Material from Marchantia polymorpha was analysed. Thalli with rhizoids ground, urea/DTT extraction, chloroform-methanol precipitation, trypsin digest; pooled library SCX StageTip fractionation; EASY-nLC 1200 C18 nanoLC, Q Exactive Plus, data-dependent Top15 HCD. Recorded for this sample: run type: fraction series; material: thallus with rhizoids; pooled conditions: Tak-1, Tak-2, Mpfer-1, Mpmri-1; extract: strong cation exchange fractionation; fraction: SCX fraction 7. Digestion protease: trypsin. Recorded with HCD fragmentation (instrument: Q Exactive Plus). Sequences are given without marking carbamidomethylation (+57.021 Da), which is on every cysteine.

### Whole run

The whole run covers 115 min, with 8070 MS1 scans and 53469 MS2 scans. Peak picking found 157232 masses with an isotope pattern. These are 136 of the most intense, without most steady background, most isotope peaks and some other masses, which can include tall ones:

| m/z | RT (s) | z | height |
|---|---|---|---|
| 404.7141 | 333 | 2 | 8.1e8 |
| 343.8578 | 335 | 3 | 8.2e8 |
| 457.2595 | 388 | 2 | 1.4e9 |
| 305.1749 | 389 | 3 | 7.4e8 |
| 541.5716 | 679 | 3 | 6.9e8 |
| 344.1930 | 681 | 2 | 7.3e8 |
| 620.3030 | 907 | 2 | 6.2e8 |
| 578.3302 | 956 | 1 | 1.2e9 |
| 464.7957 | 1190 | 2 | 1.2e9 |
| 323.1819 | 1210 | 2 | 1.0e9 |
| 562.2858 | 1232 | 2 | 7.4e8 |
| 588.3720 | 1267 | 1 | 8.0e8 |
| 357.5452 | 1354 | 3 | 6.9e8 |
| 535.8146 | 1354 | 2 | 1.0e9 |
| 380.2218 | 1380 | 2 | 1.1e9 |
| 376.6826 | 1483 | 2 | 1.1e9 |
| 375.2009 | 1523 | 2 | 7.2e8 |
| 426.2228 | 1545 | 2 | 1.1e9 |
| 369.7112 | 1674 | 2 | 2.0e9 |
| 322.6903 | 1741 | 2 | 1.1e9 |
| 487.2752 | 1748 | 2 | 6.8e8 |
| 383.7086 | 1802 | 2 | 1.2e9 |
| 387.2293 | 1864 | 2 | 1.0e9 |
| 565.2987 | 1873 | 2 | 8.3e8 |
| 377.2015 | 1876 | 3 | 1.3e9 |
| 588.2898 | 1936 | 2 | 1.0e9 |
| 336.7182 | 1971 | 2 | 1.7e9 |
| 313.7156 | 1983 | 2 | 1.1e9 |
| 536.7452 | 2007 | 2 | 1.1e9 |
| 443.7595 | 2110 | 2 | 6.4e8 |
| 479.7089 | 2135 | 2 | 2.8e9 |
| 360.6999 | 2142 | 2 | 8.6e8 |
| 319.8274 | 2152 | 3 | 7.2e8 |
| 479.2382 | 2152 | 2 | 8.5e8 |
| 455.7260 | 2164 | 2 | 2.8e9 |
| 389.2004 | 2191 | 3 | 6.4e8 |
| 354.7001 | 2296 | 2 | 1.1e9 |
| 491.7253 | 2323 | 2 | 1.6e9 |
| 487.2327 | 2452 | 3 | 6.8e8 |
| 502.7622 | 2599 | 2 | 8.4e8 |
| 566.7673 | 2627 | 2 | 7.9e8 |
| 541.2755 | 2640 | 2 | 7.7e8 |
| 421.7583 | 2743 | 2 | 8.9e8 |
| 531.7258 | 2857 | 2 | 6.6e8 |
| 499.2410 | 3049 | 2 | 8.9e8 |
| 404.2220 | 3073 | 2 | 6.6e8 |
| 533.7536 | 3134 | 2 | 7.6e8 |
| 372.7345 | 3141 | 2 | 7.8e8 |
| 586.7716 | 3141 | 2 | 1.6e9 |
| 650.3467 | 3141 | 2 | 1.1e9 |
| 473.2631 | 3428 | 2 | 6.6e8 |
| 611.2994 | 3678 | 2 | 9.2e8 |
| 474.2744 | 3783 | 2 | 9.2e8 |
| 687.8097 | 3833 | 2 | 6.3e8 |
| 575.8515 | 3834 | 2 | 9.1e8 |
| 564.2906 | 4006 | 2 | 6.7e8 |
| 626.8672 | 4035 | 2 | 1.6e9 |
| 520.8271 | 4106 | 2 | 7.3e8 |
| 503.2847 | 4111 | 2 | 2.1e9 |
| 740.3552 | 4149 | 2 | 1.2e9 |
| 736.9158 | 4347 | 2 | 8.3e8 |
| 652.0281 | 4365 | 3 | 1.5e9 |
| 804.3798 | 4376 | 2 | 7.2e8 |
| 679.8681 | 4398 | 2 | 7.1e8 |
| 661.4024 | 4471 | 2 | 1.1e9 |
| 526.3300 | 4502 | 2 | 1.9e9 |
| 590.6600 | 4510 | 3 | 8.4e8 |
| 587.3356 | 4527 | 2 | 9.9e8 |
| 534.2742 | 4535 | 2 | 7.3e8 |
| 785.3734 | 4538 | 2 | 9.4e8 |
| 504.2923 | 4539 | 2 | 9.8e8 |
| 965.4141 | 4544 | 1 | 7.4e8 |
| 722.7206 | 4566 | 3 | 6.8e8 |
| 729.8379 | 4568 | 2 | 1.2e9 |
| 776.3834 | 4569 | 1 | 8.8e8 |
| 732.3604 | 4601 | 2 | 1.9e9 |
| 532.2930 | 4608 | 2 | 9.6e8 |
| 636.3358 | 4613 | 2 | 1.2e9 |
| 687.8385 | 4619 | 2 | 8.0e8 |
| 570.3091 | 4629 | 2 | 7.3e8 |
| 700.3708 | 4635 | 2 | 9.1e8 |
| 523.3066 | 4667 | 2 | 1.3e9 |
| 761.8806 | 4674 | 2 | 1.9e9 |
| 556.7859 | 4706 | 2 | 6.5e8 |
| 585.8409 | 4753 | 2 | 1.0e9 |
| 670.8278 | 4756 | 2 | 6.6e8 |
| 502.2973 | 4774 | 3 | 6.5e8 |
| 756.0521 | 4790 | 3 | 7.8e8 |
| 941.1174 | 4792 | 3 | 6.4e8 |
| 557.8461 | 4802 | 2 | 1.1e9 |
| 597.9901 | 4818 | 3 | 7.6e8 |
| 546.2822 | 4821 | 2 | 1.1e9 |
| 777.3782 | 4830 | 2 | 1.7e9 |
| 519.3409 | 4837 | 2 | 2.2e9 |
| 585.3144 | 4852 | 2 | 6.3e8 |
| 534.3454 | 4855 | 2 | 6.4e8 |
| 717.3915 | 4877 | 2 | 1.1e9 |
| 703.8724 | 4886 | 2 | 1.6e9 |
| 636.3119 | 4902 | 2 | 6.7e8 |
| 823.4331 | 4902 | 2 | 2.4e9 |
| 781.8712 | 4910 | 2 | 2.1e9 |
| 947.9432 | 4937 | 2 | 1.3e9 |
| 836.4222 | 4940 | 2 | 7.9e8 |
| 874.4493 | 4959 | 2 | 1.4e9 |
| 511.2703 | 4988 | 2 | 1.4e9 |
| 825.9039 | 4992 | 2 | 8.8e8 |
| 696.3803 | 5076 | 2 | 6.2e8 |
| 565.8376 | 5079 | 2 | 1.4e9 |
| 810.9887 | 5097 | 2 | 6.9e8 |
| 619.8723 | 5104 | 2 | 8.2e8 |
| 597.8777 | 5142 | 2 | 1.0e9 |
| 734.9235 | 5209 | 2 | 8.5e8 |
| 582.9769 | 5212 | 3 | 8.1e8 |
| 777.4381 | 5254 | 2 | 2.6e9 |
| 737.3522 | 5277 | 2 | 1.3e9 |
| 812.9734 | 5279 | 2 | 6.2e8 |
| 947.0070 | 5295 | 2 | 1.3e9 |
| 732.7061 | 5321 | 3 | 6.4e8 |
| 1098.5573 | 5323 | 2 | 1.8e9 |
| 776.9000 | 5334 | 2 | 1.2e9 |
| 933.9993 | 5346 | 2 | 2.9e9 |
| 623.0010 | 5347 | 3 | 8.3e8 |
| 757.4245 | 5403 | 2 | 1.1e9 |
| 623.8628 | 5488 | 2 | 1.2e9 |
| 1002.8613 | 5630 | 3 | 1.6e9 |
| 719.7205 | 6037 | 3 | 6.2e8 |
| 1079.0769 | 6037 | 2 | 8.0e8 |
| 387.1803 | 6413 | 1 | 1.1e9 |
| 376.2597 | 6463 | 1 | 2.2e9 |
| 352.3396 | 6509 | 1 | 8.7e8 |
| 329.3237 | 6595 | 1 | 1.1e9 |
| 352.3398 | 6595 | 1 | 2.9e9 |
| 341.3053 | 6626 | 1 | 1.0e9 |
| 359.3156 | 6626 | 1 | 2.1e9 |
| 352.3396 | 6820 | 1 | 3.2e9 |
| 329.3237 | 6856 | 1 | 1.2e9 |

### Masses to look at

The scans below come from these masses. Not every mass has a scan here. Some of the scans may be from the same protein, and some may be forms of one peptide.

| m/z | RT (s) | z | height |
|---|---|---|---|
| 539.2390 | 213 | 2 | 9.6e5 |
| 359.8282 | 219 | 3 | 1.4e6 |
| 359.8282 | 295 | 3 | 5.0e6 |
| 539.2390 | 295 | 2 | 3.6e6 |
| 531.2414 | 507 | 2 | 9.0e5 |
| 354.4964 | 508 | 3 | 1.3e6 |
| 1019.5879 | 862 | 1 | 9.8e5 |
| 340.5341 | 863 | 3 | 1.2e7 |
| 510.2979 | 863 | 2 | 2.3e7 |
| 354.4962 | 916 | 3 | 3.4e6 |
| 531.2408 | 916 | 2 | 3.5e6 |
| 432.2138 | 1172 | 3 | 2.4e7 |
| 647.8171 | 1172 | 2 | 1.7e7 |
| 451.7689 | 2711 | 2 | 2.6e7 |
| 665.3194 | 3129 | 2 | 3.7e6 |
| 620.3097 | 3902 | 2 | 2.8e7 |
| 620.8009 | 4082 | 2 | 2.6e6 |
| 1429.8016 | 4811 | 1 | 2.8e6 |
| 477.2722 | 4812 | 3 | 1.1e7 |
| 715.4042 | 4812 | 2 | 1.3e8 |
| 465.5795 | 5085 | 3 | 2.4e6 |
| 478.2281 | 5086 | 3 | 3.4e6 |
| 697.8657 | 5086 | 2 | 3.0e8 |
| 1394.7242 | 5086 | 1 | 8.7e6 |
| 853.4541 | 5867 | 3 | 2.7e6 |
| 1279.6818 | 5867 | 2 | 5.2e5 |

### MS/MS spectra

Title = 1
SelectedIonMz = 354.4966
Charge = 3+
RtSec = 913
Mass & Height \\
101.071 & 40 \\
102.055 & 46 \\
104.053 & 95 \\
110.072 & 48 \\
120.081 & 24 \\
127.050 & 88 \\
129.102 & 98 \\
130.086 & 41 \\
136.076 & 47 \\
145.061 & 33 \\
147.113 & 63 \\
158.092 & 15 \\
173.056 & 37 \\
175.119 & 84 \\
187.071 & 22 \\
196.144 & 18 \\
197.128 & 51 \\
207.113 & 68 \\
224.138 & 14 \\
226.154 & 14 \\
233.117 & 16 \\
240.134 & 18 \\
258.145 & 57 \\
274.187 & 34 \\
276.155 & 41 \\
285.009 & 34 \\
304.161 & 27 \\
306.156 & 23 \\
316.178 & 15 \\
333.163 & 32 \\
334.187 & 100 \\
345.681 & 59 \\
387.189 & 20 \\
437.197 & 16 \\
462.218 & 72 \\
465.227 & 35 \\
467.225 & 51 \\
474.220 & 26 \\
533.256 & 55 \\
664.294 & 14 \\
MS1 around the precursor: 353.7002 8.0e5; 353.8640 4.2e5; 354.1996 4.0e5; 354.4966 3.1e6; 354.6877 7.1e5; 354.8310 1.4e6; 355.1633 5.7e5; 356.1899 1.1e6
Matches:
1. M(ox)LHMAGEEK [90%]
2. MLHM(ox)AGEEK [5%]
Too few site-determining ions to place the modification firmly.
From: UDP-glucose 4,6-dehydratase (AXG93_4666s1170, A0A176W4M3)
Assigned peaks, assuming the first: 102.055 imm(E) | 104.053 imm(M) | 110.072 imm(H) | 129.102 y1-H2O | 130.086 y1-NH3 | 147.113 y1 | 197.128 b2-CH4SO | 258.145 y2-H2O | 276.155 y2 | 333.163 p-CH4SO+++ | 334.187 b3-CH4SO | 387.189 y3-H2O | 462.218 y4 | 465.227 b4-CH4SO | 533.256 y5 | 664.294 y6

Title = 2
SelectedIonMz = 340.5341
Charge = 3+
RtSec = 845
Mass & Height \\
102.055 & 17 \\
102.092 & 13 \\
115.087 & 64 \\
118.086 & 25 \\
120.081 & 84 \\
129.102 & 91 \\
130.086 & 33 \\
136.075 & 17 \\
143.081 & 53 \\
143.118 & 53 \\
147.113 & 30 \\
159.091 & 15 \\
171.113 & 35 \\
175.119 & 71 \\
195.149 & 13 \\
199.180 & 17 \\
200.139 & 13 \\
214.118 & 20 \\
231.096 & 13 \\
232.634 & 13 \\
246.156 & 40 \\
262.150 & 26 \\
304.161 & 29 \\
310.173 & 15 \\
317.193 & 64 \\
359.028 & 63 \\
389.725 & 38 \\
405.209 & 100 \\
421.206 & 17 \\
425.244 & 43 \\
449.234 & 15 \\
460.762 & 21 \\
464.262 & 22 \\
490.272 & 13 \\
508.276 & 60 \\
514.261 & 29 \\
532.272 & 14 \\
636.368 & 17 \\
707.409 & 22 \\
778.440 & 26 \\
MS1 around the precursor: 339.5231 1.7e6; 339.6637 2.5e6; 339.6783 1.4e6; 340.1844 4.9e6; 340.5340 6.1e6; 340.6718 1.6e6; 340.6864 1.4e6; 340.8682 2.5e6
Matches:
1. VAAAAKPTYK [99%]
From: UDP-glucose 4,6-dehydratase (AXG93_4666s1170, A0A176W4M3)
Assigned peaks: 129.102 y1-H2O | 130.086 y1-NH3 | 136.075 imm(Y) | 143.118 a2 | 147.113 y1 | 171.113 b2 | 214.118 internal AAA | 310.173 y2 | 389.725 y7++ | 425.244 y8++ | 460.762 y9++ | 508.276 y4 | 636.368 y5 | 707.409 y6 | 778.440 y7

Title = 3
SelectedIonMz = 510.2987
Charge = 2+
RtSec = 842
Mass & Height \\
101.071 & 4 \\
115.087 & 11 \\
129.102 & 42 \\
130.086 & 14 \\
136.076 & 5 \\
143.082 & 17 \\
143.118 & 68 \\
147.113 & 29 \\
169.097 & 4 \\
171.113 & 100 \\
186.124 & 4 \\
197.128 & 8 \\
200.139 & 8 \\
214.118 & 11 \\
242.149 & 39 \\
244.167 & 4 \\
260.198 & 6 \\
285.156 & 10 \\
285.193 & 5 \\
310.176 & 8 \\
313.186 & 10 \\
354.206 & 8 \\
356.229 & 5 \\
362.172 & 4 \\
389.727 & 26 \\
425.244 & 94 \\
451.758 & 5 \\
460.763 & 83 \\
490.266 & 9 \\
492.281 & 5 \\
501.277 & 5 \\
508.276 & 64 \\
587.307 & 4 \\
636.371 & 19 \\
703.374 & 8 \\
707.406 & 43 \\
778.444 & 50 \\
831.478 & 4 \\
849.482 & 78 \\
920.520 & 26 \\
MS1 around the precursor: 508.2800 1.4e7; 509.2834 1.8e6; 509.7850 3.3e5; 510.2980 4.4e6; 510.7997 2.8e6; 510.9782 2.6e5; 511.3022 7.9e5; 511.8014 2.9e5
Same neutral mass as scan 2, in a different charge state and at about the same time. The peaks in common include that scan's y2, y4, y5, y6, y7, y7++, y8++ and y9++.
Matches:
1. VAAAAKPTYK [99%]
From: UDP-glucose 4,6-dehydratase (AXG93_4666s1170, A0A176W4M3)
Assigned peaks: 115.087 internal AA-CO | 129.102 y1-H2O | 130.086 y1-NH3 | 136.076 imm(Y) | 143.082 internal AA | 143.118 a2 | 147.113 y1 | 171.113 b2 | 200.139 internal AK | 214.118 internal AAA | 242.149 b3 | 285.156 internal AAAA | 285.193 a4 | 310.176 y2 | 313.186 b4 | 354.206 y6++ | 362.172 internal PTY | 389.727 y7++ | 425.244 y8++ | 451.758 y9-H2O++ | 460.763 y9++ | 490.266 y4-H2O | 508.276 y4 | 636.371 y5 | 707.406 y6 | 778.444 y7 | 831.478 y8-H2O | 849.482 y8 | 920.520 y9

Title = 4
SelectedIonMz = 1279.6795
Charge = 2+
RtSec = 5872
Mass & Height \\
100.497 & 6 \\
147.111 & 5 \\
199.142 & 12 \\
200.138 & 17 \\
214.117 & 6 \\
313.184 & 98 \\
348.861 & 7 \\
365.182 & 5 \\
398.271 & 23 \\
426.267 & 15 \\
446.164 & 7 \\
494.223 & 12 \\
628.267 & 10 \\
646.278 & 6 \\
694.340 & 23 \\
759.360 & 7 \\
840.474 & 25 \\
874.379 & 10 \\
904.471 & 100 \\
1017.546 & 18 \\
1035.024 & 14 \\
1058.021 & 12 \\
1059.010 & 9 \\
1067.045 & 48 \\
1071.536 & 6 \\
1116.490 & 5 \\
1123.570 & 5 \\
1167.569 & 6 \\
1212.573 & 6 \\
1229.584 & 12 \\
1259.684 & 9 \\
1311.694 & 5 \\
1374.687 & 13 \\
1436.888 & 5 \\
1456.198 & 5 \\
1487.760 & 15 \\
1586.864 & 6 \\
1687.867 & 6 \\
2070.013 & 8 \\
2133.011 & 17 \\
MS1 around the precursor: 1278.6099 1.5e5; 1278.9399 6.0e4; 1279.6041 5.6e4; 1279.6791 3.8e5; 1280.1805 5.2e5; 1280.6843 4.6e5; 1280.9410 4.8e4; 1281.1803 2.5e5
Matches:
1. VVNIPNSM(ox)TVLDELLPISIEM(ox)AK [99%]
From: UDP-glucose 4,6-dehydratase (AXG93_4666s1170, A0A176W4M3)
Assigned peaks: 147.111 y1 | 199.142 b2 | 200.138 y2-H2O | 214.117 internal VN | 313.184 b3 | 365.182 y3 | 398.271 a4 | 426.267 b4 | 446.164 internal PNSM(ox) | 494.223 y4 | 646.278 internal PNSM(ox)TV | 694.340 y6 | 840.474 y8-CH4SO | 904.471 y8 | 1017.546 y9 | 1058.021 y19-H2O++ | 1067.045 y19++ | 1071.536 b10 | 1123.570 y20++ | 1259.684 y11 | 1374.687 y12 | 1586.864 y14

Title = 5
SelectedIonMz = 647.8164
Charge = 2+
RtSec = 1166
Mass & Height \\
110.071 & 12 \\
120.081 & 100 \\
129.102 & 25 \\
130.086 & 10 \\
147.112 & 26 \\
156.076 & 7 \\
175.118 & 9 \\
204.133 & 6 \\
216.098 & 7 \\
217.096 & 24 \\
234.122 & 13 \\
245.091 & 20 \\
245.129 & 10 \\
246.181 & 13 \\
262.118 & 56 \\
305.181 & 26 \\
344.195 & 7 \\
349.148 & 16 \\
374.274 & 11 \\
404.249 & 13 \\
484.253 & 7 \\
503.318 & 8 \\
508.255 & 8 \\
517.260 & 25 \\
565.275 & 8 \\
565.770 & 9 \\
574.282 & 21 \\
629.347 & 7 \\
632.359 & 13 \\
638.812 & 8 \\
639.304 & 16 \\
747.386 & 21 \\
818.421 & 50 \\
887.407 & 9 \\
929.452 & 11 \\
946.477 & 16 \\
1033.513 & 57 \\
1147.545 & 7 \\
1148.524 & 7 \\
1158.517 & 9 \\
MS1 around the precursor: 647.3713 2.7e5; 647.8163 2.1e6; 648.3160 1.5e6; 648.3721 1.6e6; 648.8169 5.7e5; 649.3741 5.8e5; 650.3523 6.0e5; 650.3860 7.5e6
Matches:
1. FNSQADEEKVK [99%]
From: UDP-glucose 4,6-dehydratase (AXG93_4666s1170, A0A176W4M3)
Assigned peaks: 120.081 imm(F) | 129.102 y1-H2O | 130.086 y1-NH3 | 147.112 y1 | 216.098 internal SQ | 234.122 a2 | 245.091 b2-NH3 | 246.181 y2 | 262.118 b2 | 349.148 b3 | 374.274 y3 | 503.318 y4 | 508.255 y9-H2O++ | 517.260 y9++ | 565.275 y10-H2O++ | 574.282 y10++ | 632.359 y5 | 638.812 p-H2O++ | 639.304 p-NH3++ | 747.386 y6 | 818.421 y7 | 929.452 y8-NH3 | 946.477 y8 | 1033.513 y9 | 1147.545 y10 | 1148.524 b10

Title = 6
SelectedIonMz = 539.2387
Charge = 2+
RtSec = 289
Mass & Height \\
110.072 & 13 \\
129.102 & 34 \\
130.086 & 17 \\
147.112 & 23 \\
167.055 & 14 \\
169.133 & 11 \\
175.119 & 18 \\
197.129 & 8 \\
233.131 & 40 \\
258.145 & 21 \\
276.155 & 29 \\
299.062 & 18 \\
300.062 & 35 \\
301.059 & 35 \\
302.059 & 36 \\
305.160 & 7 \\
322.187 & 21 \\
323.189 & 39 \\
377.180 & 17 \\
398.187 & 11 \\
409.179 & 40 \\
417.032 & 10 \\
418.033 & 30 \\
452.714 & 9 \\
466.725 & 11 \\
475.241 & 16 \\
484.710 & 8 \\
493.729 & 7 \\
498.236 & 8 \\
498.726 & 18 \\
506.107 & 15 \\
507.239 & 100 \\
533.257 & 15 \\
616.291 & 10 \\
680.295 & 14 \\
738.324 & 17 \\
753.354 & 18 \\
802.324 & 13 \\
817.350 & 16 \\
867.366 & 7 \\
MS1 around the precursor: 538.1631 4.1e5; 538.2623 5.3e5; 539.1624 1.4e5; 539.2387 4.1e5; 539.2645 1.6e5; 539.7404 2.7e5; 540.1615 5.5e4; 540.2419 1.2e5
Relative to scan 1, the neutral mass is about 15.99 Da heavier. The peaks in common include that scan's y1, y2 and y5. Shifted by that mass: scan 1's y6 to 680.295.
Matches:
1. M(ox)LHM(ox)AGEEK [99%]
From: UDP-glucose 4,6-dehydratase (AXG93_4666s1170, A0A176W4M3)
Assigned peaks: 110.072 imm(H) | 129.102 y1-H2O | 130.086 y1-NH3 | 147.112 y1 | 197.129 b2-CH4SO | 233.131 a2 | 258.145 y2-H2O | 276.155 y2 | 377.180 y7-CH4SO++ | 398.187 b3 | 409.179 y7++ | 507.239 p-CH4SO++ | 533.257 y5 | 616.291 y6-CH4SO | 680.295 y6 | 738.324 b7-CH4SO | 753.354 y7-CH4SO | 802.324 b7 | 817.350 y7 | 867.366 b8-CH4SO

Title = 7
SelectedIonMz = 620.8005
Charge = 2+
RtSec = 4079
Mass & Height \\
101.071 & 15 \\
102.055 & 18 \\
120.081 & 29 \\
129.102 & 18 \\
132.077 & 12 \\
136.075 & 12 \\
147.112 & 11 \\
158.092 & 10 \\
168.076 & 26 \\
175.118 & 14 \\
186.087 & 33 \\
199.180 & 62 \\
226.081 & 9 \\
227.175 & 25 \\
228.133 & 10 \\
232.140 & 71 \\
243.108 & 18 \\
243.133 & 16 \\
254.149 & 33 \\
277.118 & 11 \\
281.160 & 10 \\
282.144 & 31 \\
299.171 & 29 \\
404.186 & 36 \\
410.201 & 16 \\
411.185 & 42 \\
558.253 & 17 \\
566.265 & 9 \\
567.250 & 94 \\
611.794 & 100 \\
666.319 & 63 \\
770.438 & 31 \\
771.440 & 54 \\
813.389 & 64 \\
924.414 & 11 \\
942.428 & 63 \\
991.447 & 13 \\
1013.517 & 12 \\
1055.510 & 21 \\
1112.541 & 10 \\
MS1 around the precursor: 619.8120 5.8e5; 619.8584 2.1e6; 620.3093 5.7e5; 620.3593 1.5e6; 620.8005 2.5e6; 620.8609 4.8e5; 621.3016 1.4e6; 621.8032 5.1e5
Matches:
1. QGIEFVYGN(deam)GR [99%]
From: UDP-glucose 4,6-dehydratase (AXG93_4666s1170, A0A176W4M3)
Assigned peaks: 101.071 a1 | 102.055 imm(E) | 120.081 imm(F) | 136.075 imm(Y) | 158.092 a2 | 168.076 b2-H2O | 175.118 y1 | 186.087 b2 | 232.140 y2 | 243.133 internal IE | 277.118 internal EF | 281.160 b3-H2O | 282.144 b3-NH3 | 299.171 b3 | 404.186 y4 | 410.201 b4-H2O | 411.185 b4-NH3 | 558.253 b5-NH3 | 567.250 y5 | 611.794 p-H2O++ | 666.319 y6 | 813.389 y7 | 924.414 y8-H2O | 942.428 y8 | 991.447 b9-H2O | 1055.510 y9 | 1112.541 y10

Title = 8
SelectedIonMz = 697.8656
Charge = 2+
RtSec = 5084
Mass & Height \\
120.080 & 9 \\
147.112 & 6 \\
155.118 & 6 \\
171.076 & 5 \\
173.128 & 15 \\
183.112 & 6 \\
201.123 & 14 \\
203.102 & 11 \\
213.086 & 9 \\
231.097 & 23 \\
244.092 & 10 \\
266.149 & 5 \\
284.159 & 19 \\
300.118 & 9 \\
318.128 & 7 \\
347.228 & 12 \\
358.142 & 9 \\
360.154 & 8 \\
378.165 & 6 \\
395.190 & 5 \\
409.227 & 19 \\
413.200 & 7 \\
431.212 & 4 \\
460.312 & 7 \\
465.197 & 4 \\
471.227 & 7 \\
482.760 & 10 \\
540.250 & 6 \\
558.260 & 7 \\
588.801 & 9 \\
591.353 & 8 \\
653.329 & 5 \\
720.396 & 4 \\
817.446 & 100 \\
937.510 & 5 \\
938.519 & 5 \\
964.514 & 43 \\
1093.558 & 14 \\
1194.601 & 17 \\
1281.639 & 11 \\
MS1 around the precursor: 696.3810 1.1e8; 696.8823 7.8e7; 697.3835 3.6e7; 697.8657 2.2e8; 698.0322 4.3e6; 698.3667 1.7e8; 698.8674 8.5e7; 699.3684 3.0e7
Matches:
1. LSTEFPEMLSIK [99%]
From: UDP-glucose 4,6-dehydratase (AXG93_4666s1170, A0A176W4M3)
Assigned peaks: 120.080 imm(F) | 147.112 y1 | 173.128 a2 | 183.112 b2-H2O | 201.123 b2 | 203.102 internal TE-CO | 213.086 internal TE-H2O | 231.097 internal TE | 284.159 b3-H2O | 300.118 internal STE-H2O | 318.128 internal STE | 347.228 y3 | 358.142 internal PEM | 360.154 internal TEF-H2O | 378.165 internal TEF | 409.227 y7++ | 413.200 b4-H2O | 431.212 b4 | 460.312 y4 | 465.197 internal STEF | 471.227 internal PEML | 482.760 y8++ | 558.260 internal PEMLS | 588.801 y10-H2O++ | 591.353 y5 | 720.396 y6 | 817.446 y7 | 964.514 y8 | 1093.558 y9 | 1194.601 y10 | 1281.639 y11

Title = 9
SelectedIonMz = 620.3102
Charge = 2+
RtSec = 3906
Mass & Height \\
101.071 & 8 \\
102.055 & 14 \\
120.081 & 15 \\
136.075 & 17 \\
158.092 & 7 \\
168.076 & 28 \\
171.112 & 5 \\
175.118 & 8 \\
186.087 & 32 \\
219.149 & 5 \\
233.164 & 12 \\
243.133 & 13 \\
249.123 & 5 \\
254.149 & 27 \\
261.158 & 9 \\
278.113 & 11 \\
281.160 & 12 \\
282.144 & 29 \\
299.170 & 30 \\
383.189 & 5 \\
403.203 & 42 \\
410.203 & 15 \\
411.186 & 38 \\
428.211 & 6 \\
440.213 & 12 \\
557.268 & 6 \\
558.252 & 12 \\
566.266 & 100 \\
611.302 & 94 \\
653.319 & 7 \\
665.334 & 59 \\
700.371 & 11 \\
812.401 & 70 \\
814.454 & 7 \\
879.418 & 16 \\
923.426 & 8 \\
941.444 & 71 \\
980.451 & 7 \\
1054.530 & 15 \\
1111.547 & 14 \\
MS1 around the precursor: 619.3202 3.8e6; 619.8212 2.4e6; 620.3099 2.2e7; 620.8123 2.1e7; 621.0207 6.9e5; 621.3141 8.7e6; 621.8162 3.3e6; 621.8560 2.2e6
Against scan 7, this peptide measures about 0.98 Da lighter. The peaks in common include scan 7's b2, b3 and y1. Moved by the same mass: scan 7's y4 to 403.203, y5 to 566.266, y6 to 665.334, y7 to 812.401, y8 to 941.444.
Matches:
1. QGIEFVYGNGR [99%]
From: UDP-glucose 4,6-dehydratase (AXG93_4666s1170, A0A176W4M3)
Assigned peaks: 101.071 a1 | 102.055 imm(E) | 120.081 imm(F) | 136.075 imm(Y) | 158.092 a2 | 168.076 b2-H2O | 171.112 internal GI | 175.118 y1 | 186.087 b2 | 243.133 internal IE | 281.160 b3-H2O | 282.144 b3-NH3 | 299.170 b3 | 403.203 y4 | 410.203 b4-H2O | 411.186 b4-NH3 | 428.211 b4 | 557.268 b5-H2O | 558.252 b5-NH3 | 566.266 y5 | 611.302 p-H2O++ | 665.334 y6 | 812.401 y7 | 923.426 y8-H2O | 941.444 y8 | 1054.530 y9 | 1111.547 y10

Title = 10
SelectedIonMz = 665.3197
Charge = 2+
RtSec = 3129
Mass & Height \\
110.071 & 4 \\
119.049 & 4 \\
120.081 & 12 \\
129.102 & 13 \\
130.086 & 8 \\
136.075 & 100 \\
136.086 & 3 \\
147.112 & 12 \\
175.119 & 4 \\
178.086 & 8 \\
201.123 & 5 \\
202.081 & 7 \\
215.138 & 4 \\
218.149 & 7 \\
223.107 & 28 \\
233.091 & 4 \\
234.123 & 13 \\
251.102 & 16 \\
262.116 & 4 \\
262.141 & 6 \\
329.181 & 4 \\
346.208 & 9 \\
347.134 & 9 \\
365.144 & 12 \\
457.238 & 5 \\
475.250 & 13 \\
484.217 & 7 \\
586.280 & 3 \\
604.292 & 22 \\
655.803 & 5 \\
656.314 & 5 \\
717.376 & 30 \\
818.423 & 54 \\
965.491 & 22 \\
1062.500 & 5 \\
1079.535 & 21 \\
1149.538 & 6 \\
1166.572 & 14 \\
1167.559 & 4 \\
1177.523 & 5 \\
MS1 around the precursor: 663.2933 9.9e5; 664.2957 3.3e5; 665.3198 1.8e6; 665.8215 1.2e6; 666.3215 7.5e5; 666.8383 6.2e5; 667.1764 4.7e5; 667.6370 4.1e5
Matches:
1. YSNFTLEEQAK [99%]
From: UDP-glucose 4,6-dehydratase (AXG93_4666s1170, A0A176W4M3)
Assigned peaks: 120.081 imm(F) | 129.102 y1-H2O | 130.086 y1-NH3 | 136.075 imm(Y) | 147.112 y1 | 201.123 y2-NH3 | 202.081 internal SN | 215.138 internal TL | 218.149 y2 | 223.107 a2 | 233.091 b2-H2O | 234.123 internal NF-CO | 251.102 b2 | 262.116 internal NF | 329.181 y3-NH3 | 346.208 y3 | 347.134 b3-H2O | 365.144 b3 | 457.238 y4-H2O | 475.250 y4 | 586.280 y5-H2O | 604.292 y5 | 656.314 p-H2O++ | 717.376 y6 | 818.423 y7 | 965.491 y8 | 1062.500 y9-NH3 | 1079.535 y9 | 1149.538 y10-NH3 | 1166.572 y10

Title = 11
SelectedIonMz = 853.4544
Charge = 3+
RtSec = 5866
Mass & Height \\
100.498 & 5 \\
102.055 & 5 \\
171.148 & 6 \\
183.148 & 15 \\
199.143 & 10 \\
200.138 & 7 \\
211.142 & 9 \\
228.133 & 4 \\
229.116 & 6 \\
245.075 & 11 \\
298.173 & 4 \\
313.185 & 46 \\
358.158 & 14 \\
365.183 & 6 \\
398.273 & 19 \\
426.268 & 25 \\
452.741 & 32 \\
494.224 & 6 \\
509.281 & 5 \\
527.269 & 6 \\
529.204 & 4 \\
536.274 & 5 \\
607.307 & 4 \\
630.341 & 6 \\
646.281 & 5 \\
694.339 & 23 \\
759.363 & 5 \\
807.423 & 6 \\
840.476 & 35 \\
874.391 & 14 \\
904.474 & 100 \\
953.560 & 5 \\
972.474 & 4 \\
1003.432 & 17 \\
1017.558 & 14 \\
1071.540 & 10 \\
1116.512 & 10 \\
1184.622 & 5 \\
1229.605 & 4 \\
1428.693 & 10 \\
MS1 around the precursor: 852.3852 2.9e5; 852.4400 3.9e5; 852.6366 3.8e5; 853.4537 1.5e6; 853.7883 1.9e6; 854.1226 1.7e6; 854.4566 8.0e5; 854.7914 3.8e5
Same neutral mass as scan 4, in a different charge state and at about the same time. Shared peaks include that scan's b3, b4, b10, y3, y4, y6, y8 and y9.
Matches:
1. VVNIPNSM(ox)TVLDELLPISIEM(ox)AK [99%]
From: UDP-glucose 4,6-dehydratase (AXG93_4666s1170, A0A176W4M3)
Assigned peaks: 102.055 imm(E) | 171.148 a2 | 183.148 internal IP-CO | 199.143 b2 | 200.138 y2-H2O | 211.142 internal IP | 228.133 internal NI | 229.116 internal LD | 245.075 internal DE | 298.173 internal PIS | 313.185 b3 | 358.158 internal LDE | 365.183 y3 | 398.273 a4 | 426.268 b4 | 452.741 y8++ | 494.224 y4 | 509.281 y9++ | 607.307 y5 | 630.341 y11++ | 646.281 internal PNSM(ox)TV | 694.339 y6 | 807.423 y7 | 840.476 y8-CH4SO | 904.474 y8 | 953.560 y9-CH4SO | 972.474 b9 | 1017.558 y9 | 1071.540 b10 | 1184.622 b11 | 1428.693 b13

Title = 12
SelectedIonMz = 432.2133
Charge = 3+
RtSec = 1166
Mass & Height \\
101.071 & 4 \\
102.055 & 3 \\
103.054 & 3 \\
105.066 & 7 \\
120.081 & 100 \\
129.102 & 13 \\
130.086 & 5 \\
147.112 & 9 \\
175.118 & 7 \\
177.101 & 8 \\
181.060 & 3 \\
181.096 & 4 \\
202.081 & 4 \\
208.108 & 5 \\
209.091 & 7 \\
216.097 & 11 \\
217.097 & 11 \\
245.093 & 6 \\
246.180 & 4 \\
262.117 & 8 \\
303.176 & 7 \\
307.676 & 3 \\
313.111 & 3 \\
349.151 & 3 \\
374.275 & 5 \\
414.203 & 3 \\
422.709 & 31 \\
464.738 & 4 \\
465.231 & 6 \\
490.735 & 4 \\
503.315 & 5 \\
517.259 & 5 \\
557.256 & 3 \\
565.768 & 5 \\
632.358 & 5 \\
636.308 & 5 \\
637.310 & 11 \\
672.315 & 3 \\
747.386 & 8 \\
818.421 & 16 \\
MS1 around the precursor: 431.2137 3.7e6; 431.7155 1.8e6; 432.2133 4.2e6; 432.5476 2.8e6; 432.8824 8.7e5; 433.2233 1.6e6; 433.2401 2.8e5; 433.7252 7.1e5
Same neutral mass as scan 5, in a different charge state and at about the same time. Recurring here: that scan's y1, y2, y3, y4, y5, y6, y7 and y9++.
Matches:
1. FNSQADEEKVK [99%]
From: UDP-glucose 4,6-dehydratase (AXG93_4666s1170, A0A176W4M3)
Assigned peaks: 101.071 imm(Q) | 102.055 imm(E) | 120.081 imm(F) | 129.102 y1-H2O | 130.086 y1-NH3 | 147.112 y1 | 202.081 internal NS | 216.097 internal SQ | 245.093 b2-NH3 | 246.180 y2 | 262.117 b2 | 307.676 y5-H2O++ | 349.151 b3 | 374.275 y3 | 464.738 y8-H2O++ | 465.231 y8-NH3++ | 503.315 y4 | 517.259 y9++ | 632.358 y5 | 747.386 y6 | 818.421 y7

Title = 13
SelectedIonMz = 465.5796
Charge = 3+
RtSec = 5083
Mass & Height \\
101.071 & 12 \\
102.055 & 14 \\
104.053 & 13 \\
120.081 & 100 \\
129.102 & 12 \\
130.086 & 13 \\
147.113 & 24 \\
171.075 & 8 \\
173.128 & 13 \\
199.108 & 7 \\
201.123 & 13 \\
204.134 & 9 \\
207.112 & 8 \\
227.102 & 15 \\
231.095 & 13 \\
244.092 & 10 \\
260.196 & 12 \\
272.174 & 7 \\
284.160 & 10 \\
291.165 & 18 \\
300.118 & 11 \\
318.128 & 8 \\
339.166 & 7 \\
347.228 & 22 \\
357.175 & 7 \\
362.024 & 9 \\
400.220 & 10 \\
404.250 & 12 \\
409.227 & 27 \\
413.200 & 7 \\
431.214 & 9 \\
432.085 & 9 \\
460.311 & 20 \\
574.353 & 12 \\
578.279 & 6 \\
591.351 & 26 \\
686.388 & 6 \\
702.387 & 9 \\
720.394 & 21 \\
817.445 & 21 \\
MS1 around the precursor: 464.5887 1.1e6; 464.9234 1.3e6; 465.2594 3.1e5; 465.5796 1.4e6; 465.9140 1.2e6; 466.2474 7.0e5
Same neutral mass as scan 8, in a different charge state and at about the same time. Recurring here: scan 8's b4, y1, y3, y4, y5, y6, y7 and y7++.
Matches:
1. LSTEFPEMLSIK [99%]
From: UDP-glucose 4,6-dehydratase (AXG93_4666s1170, A0A176W4M3)
Assigned peaks: 102.055 imm(E) | 104.053 imm(M) | 120.081 imm(F) | 129.102 y1-H2O | 130.086 y1-NH3 | 147.113 y1 | 173.128 a2 | 199.108 internal PE-CO | 201.123 b2 | 227.102 internal PE | 231.095 internal TE | 260.196 y2 | 284.160 b3-H2O | 300.118 internal STE-H2O | 318.128 internal STE | 347.228 y3 | 400.220 y7-H2O++ | 409.227 y7++ | 413.200 b4-H2O | 431.214 b4 | 460.311 y4 | 578.279 b5 | 591.351 y5 | 702.387 y6-H2O | 720.394 y6 | 817.445 y7
Probably mixed in: ENIVSFQGILSGK/3 at m/z 464.59, with 204.134 y2 | 244.092 b2 | 291.165 y3 | 357.175 b3 | 404.250 y4 | 574.353 y6

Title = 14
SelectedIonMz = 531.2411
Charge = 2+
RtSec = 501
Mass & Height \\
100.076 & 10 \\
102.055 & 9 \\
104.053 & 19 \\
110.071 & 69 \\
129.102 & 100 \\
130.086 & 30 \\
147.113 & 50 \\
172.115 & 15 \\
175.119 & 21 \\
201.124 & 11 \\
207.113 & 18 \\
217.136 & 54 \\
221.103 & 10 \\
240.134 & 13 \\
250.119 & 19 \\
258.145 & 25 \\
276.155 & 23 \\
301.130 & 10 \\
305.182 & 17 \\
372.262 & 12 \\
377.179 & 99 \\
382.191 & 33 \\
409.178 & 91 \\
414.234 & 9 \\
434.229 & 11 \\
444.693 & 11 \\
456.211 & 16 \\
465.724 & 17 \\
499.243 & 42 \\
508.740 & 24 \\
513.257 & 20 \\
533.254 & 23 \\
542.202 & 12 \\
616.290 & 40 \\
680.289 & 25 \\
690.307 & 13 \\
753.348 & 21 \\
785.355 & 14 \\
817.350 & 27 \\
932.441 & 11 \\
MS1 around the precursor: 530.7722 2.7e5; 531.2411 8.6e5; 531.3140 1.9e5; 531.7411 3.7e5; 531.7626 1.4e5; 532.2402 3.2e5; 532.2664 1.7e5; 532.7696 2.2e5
The same neutral mass as scan 1, in a different charge state, but 7 min earlier. A modification may sit on another residue here, which would move the fragments between the two sites. Shared peaks include scan 1's y1, y2 and y5.
Matches:
1. MLHM(ox)AGEEK [99%]
From: UDP-glucose 4,6-dehydratase (AXG93_4666s1170, A0A176W4M3)
Assigned peaks: 102.055 imm(E) | 104.053 imm(M) | 110.071 imm(H) | 129.102 y1-H2O | 130.086 y1-NH3 | 147.113 y1 | 217.136 a2 | 258.145 y2-H2O | 276.155 y2 | 377.179 y7-CH4SO++ | 382.191 b3 | 409.178 y7++ | 465.724 y8++ | 499.243 p-CH4SO++ | 533.254 y5 | 616.290 y6-CH4SO | 680.289 y6 | 753.348 y7-CH4SO | 817.350 y7

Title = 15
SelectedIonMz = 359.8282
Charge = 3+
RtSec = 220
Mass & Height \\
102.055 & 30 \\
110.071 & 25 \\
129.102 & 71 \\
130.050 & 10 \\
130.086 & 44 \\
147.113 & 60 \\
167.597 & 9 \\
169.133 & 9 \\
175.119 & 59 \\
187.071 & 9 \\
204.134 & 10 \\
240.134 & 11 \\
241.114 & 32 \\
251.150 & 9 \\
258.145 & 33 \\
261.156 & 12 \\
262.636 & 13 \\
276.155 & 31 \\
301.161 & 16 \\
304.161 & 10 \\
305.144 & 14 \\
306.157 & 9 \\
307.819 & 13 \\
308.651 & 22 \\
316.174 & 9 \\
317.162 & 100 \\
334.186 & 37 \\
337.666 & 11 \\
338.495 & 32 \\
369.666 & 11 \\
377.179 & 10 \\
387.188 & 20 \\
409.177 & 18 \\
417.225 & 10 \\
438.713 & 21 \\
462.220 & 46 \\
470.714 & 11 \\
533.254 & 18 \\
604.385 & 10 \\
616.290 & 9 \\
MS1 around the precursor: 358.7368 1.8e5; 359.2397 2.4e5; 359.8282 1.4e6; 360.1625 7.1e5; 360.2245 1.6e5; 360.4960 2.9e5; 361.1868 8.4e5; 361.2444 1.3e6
Same neutral mass as scan 6, at another charge. The peaks in common include that scan's y1, y2, y5 and y7++.
Matches:
1. M(ox)LHM(ox)AGEEK [98%]
From: UDP-glucose 4,6-dehydratase (AXG93_4666s1170, A0A176W4M3)
Assigned peaks: 102.055 imm(E) | 110.071 imm(H) | 129.102 y1-H2O | 130.086 y1-NH3 | 147.113 y1 | 258.145 y2-H2O | 276.155 y2 | 334.186 b3-CH4SO | 338.495 p-CH4SO+++ | 377.179 y7-CH4SO++ | 387.188 y3-H2O | 409.177 y7++ | 462.220 y4 | 533.254 y5 | 616.290 y6-CH4SO

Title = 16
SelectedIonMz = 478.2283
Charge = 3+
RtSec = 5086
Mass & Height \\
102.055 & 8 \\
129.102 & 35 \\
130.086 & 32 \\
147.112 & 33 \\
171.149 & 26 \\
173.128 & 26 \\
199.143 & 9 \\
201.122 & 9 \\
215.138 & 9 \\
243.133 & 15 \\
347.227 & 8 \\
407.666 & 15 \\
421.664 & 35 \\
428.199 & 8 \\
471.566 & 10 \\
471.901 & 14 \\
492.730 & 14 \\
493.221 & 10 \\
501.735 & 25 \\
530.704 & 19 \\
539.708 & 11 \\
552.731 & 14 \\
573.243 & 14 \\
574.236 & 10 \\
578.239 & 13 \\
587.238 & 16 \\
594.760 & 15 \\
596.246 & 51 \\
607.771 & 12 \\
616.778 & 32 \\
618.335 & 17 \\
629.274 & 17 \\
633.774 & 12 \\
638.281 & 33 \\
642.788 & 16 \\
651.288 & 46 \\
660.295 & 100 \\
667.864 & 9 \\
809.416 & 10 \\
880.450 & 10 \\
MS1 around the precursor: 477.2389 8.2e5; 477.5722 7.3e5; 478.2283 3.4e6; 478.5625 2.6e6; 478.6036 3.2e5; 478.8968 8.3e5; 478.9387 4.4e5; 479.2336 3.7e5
Relative to scan 13, this peptide measures about 37.95 Da heavier. The peaks in common include that scan's b2, y1 and y3. Shifted by that mass, divided by the ion's charge: scan 13's y7++ to 428.199.
Matches:
1. LSTEFPEMLSIK + a calcium ion in place of two protons (+37.947 Da) (site open) [90%]
From: UDP-glucose 4,6-dehydratase (AXG93_4666s1170, A0A176W4M3)
Assigned peaks: 102.055 imm(E) | 129.102 y1-H2O | 130.086 y1-NH3 | 147.112 y1 | 173.128 a2 | 201.122 b2 | 347.227 y3 | 428.199 y7++ | 492.730 y8-H2O++ | 493.221 y8-NH3++ | 501.735 y8++ | 607.771 y10-H2O++ | 616.778 y10++ | 651.288 y11-H2O++ | 660.295 y11++

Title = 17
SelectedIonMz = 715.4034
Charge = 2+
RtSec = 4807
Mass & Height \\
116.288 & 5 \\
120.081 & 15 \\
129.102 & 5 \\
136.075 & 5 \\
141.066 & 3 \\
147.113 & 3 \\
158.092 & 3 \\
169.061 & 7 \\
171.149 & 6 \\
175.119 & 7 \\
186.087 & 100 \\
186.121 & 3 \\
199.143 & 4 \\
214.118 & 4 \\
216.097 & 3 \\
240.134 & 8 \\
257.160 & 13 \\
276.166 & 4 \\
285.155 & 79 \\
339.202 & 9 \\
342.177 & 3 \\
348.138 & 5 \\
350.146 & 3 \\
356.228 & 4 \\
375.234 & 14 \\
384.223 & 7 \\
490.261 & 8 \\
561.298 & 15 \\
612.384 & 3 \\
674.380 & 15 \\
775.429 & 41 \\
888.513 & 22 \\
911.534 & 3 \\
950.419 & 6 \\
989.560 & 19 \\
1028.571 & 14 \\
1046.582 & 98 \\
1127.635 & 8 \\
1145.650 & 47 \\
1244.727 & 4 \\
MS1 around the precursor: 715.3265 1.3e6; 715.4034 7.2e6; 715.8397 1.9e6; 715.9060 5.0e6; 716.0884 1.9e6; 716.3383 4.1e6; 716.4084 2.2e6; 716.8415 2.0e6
Matches:
1. ANVVGTLTLADVTR [99%]
From: UDP-glucose 4,6-dehydratase (AXG93_4666s1170, A0A176W4M3)
Assigned peaks: 158.092 a2 | 169.061 b2-NH3 | 171.149 internal VV-CO | 175.119 y1 | 186.087 b2 | 199.143 internal VV | 214.118 internal NV | 257.160 a3 | 276.166 y2 | 285.155 b3 | 356.228 a4 | 375.234 y3 | 384.223 b4 | 490.261 y4 | 561.298 y5 | 674.380 y6 | 775.429 y7 | 888.513 y8 | 989.560 y9 | 1028.571 y10-H2O | 1046.582 y10 | 1127.635 y11-H2O | 1145.650 y11 | 1244.727 y12

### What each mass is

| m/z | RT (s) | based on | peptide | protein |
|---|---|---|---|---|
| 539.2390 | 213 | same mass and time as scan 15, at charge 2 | M(ox)LHM(ox)AGEEK | UDP-glucose 4,6-dehydratase (A0A176W4M3) |
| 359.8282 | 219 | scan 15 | M(ox)LHM(ox)AGEEK | UDP-glucose 4,6-dehydratase (A0A176W4M3) |
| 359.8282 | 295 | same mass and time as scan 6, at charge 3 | M(ox)LHM(ox)AGEEK | UDP-glucose 4,6-dehydratase (A0A176W4M3) |
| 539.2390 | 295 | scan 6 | M(ox)LHM(ox)AGEEK | UDP-glucose 4,6-dehydratase (A0A176W4M3) |
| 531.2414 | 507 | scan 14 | MLHM(ox)AGEEK | UDP-glucose 4,6-dehydratase (A0A176W4M3) |
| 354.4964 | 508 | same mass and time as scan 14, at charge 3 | MLHM(ox)AGEEK | UDP-glucose 4,6-dehydratase (A0A176W4M3) |
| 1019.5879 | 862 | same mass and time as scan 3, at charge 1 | VAAAAKPTYK | UDP-glucose 4,6-dehydratase (A0A176W4M3) |
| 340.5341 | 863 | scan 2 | VAAAAKPTYK | UDP-glucose 4,6-dehydratase (A0A176W4M3) |
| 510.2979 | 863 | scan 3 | VAAAAKPTYK | UDP-glucose 4,6-dehydratase (A0A176W4M3) |
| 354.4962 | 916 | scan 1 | M(ox)LHMAGEEK (site uncertain) | UDP-glucose 4,6-dehydratase (A0A176W4M3) |
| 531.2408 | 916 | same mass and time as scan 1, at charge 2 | M(ox)LHMAGEEK (site uncertain) | UDP-glucose 4,6-dehydratase (A0A176W4M3) |
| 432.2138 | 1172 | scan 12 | FNSQADEEKVK | UDP-glucose 4,6-dehydratase (A0A176W4M3) |
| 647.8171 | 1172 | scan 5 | FNSQADEEKVK | UDP-glucose 4,6-dehydratase (A0A176W4M3) |
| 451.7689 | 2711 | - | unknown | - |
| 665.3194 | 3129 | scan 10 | YSNFTLEEQAK | UDP-glucose 4,6-dehydratase (A0A176W4M3) |
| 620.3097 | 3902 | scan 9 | QGIEFVYGNGR | UDP-glucose 4,6-dehydratase (A0A176W4M3) |
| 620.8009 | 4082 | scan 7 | QGIEFVYGN(deam)GR | UDP-glucose 4,6-dehydratase (A0A176W4M3) |
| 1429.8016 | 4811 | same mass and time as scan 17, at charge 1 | ANVVGTLTLADVTR | UDP-glucose 4,6-dehydratase (A0A176W4M3) |
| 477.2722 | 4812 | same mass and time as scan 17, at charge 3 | ANVVGTLTLADVTR | UDP-glucose 4,6-dehydratase (A0A176W4M3) |
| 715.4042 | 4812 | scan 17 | ANVVGTLTLADVTR | UDP-glucose 4,6-dehydratase (A0A176W4M3) |
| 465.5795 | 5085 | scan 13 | LSTEFPEMLSIK | UDP-glucose 4,6-dehydratase (A0A176W4M3) |
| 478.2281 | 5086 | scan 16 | LSTEFPEMLSIK and a calcium ion in place of two protons (+37.947 Da), position not fixed by the fragments | UDP-glucose 4,6-dehydratase (A0A176W4M3) |
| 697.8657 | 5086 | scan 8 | LSTEFPEMLSIK | UDP-glucose 4,6-dehydratase (A0A176W4M3) |
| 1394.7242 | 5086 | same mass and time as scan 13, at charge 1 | LSTEFPEMLSIK | UDP-glucose 4,6-dehydratase (A0A176W4M3) |
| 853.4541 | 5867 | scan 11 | VVNIPNSM(ox)TVLDELLPISIEM(ox)AK | UDP-glucose 4,6-dehydratase (A0A176W4M3) |
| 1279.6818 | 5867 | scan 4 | VVNIPNSM(ox)TVLDELLPISIEM(ox)AK | UDP-glucose 4,6-dehydratase (A0A176W4M3) |

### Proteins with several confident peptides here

- Scans 1, 2, 3, 4, 5, 6, 7, 8, 9, 10, 11, 12, 13, 14, 15, 16 and 17: 8 peptides of UDP-glucose 4,6-dehydratase (AXG93_4666s1170, A0A176W4M3). These scans cover residues 344-363, 387-396, 417-427, 471-484, 572-594, 628-638 and 654-665 of its 683 residues.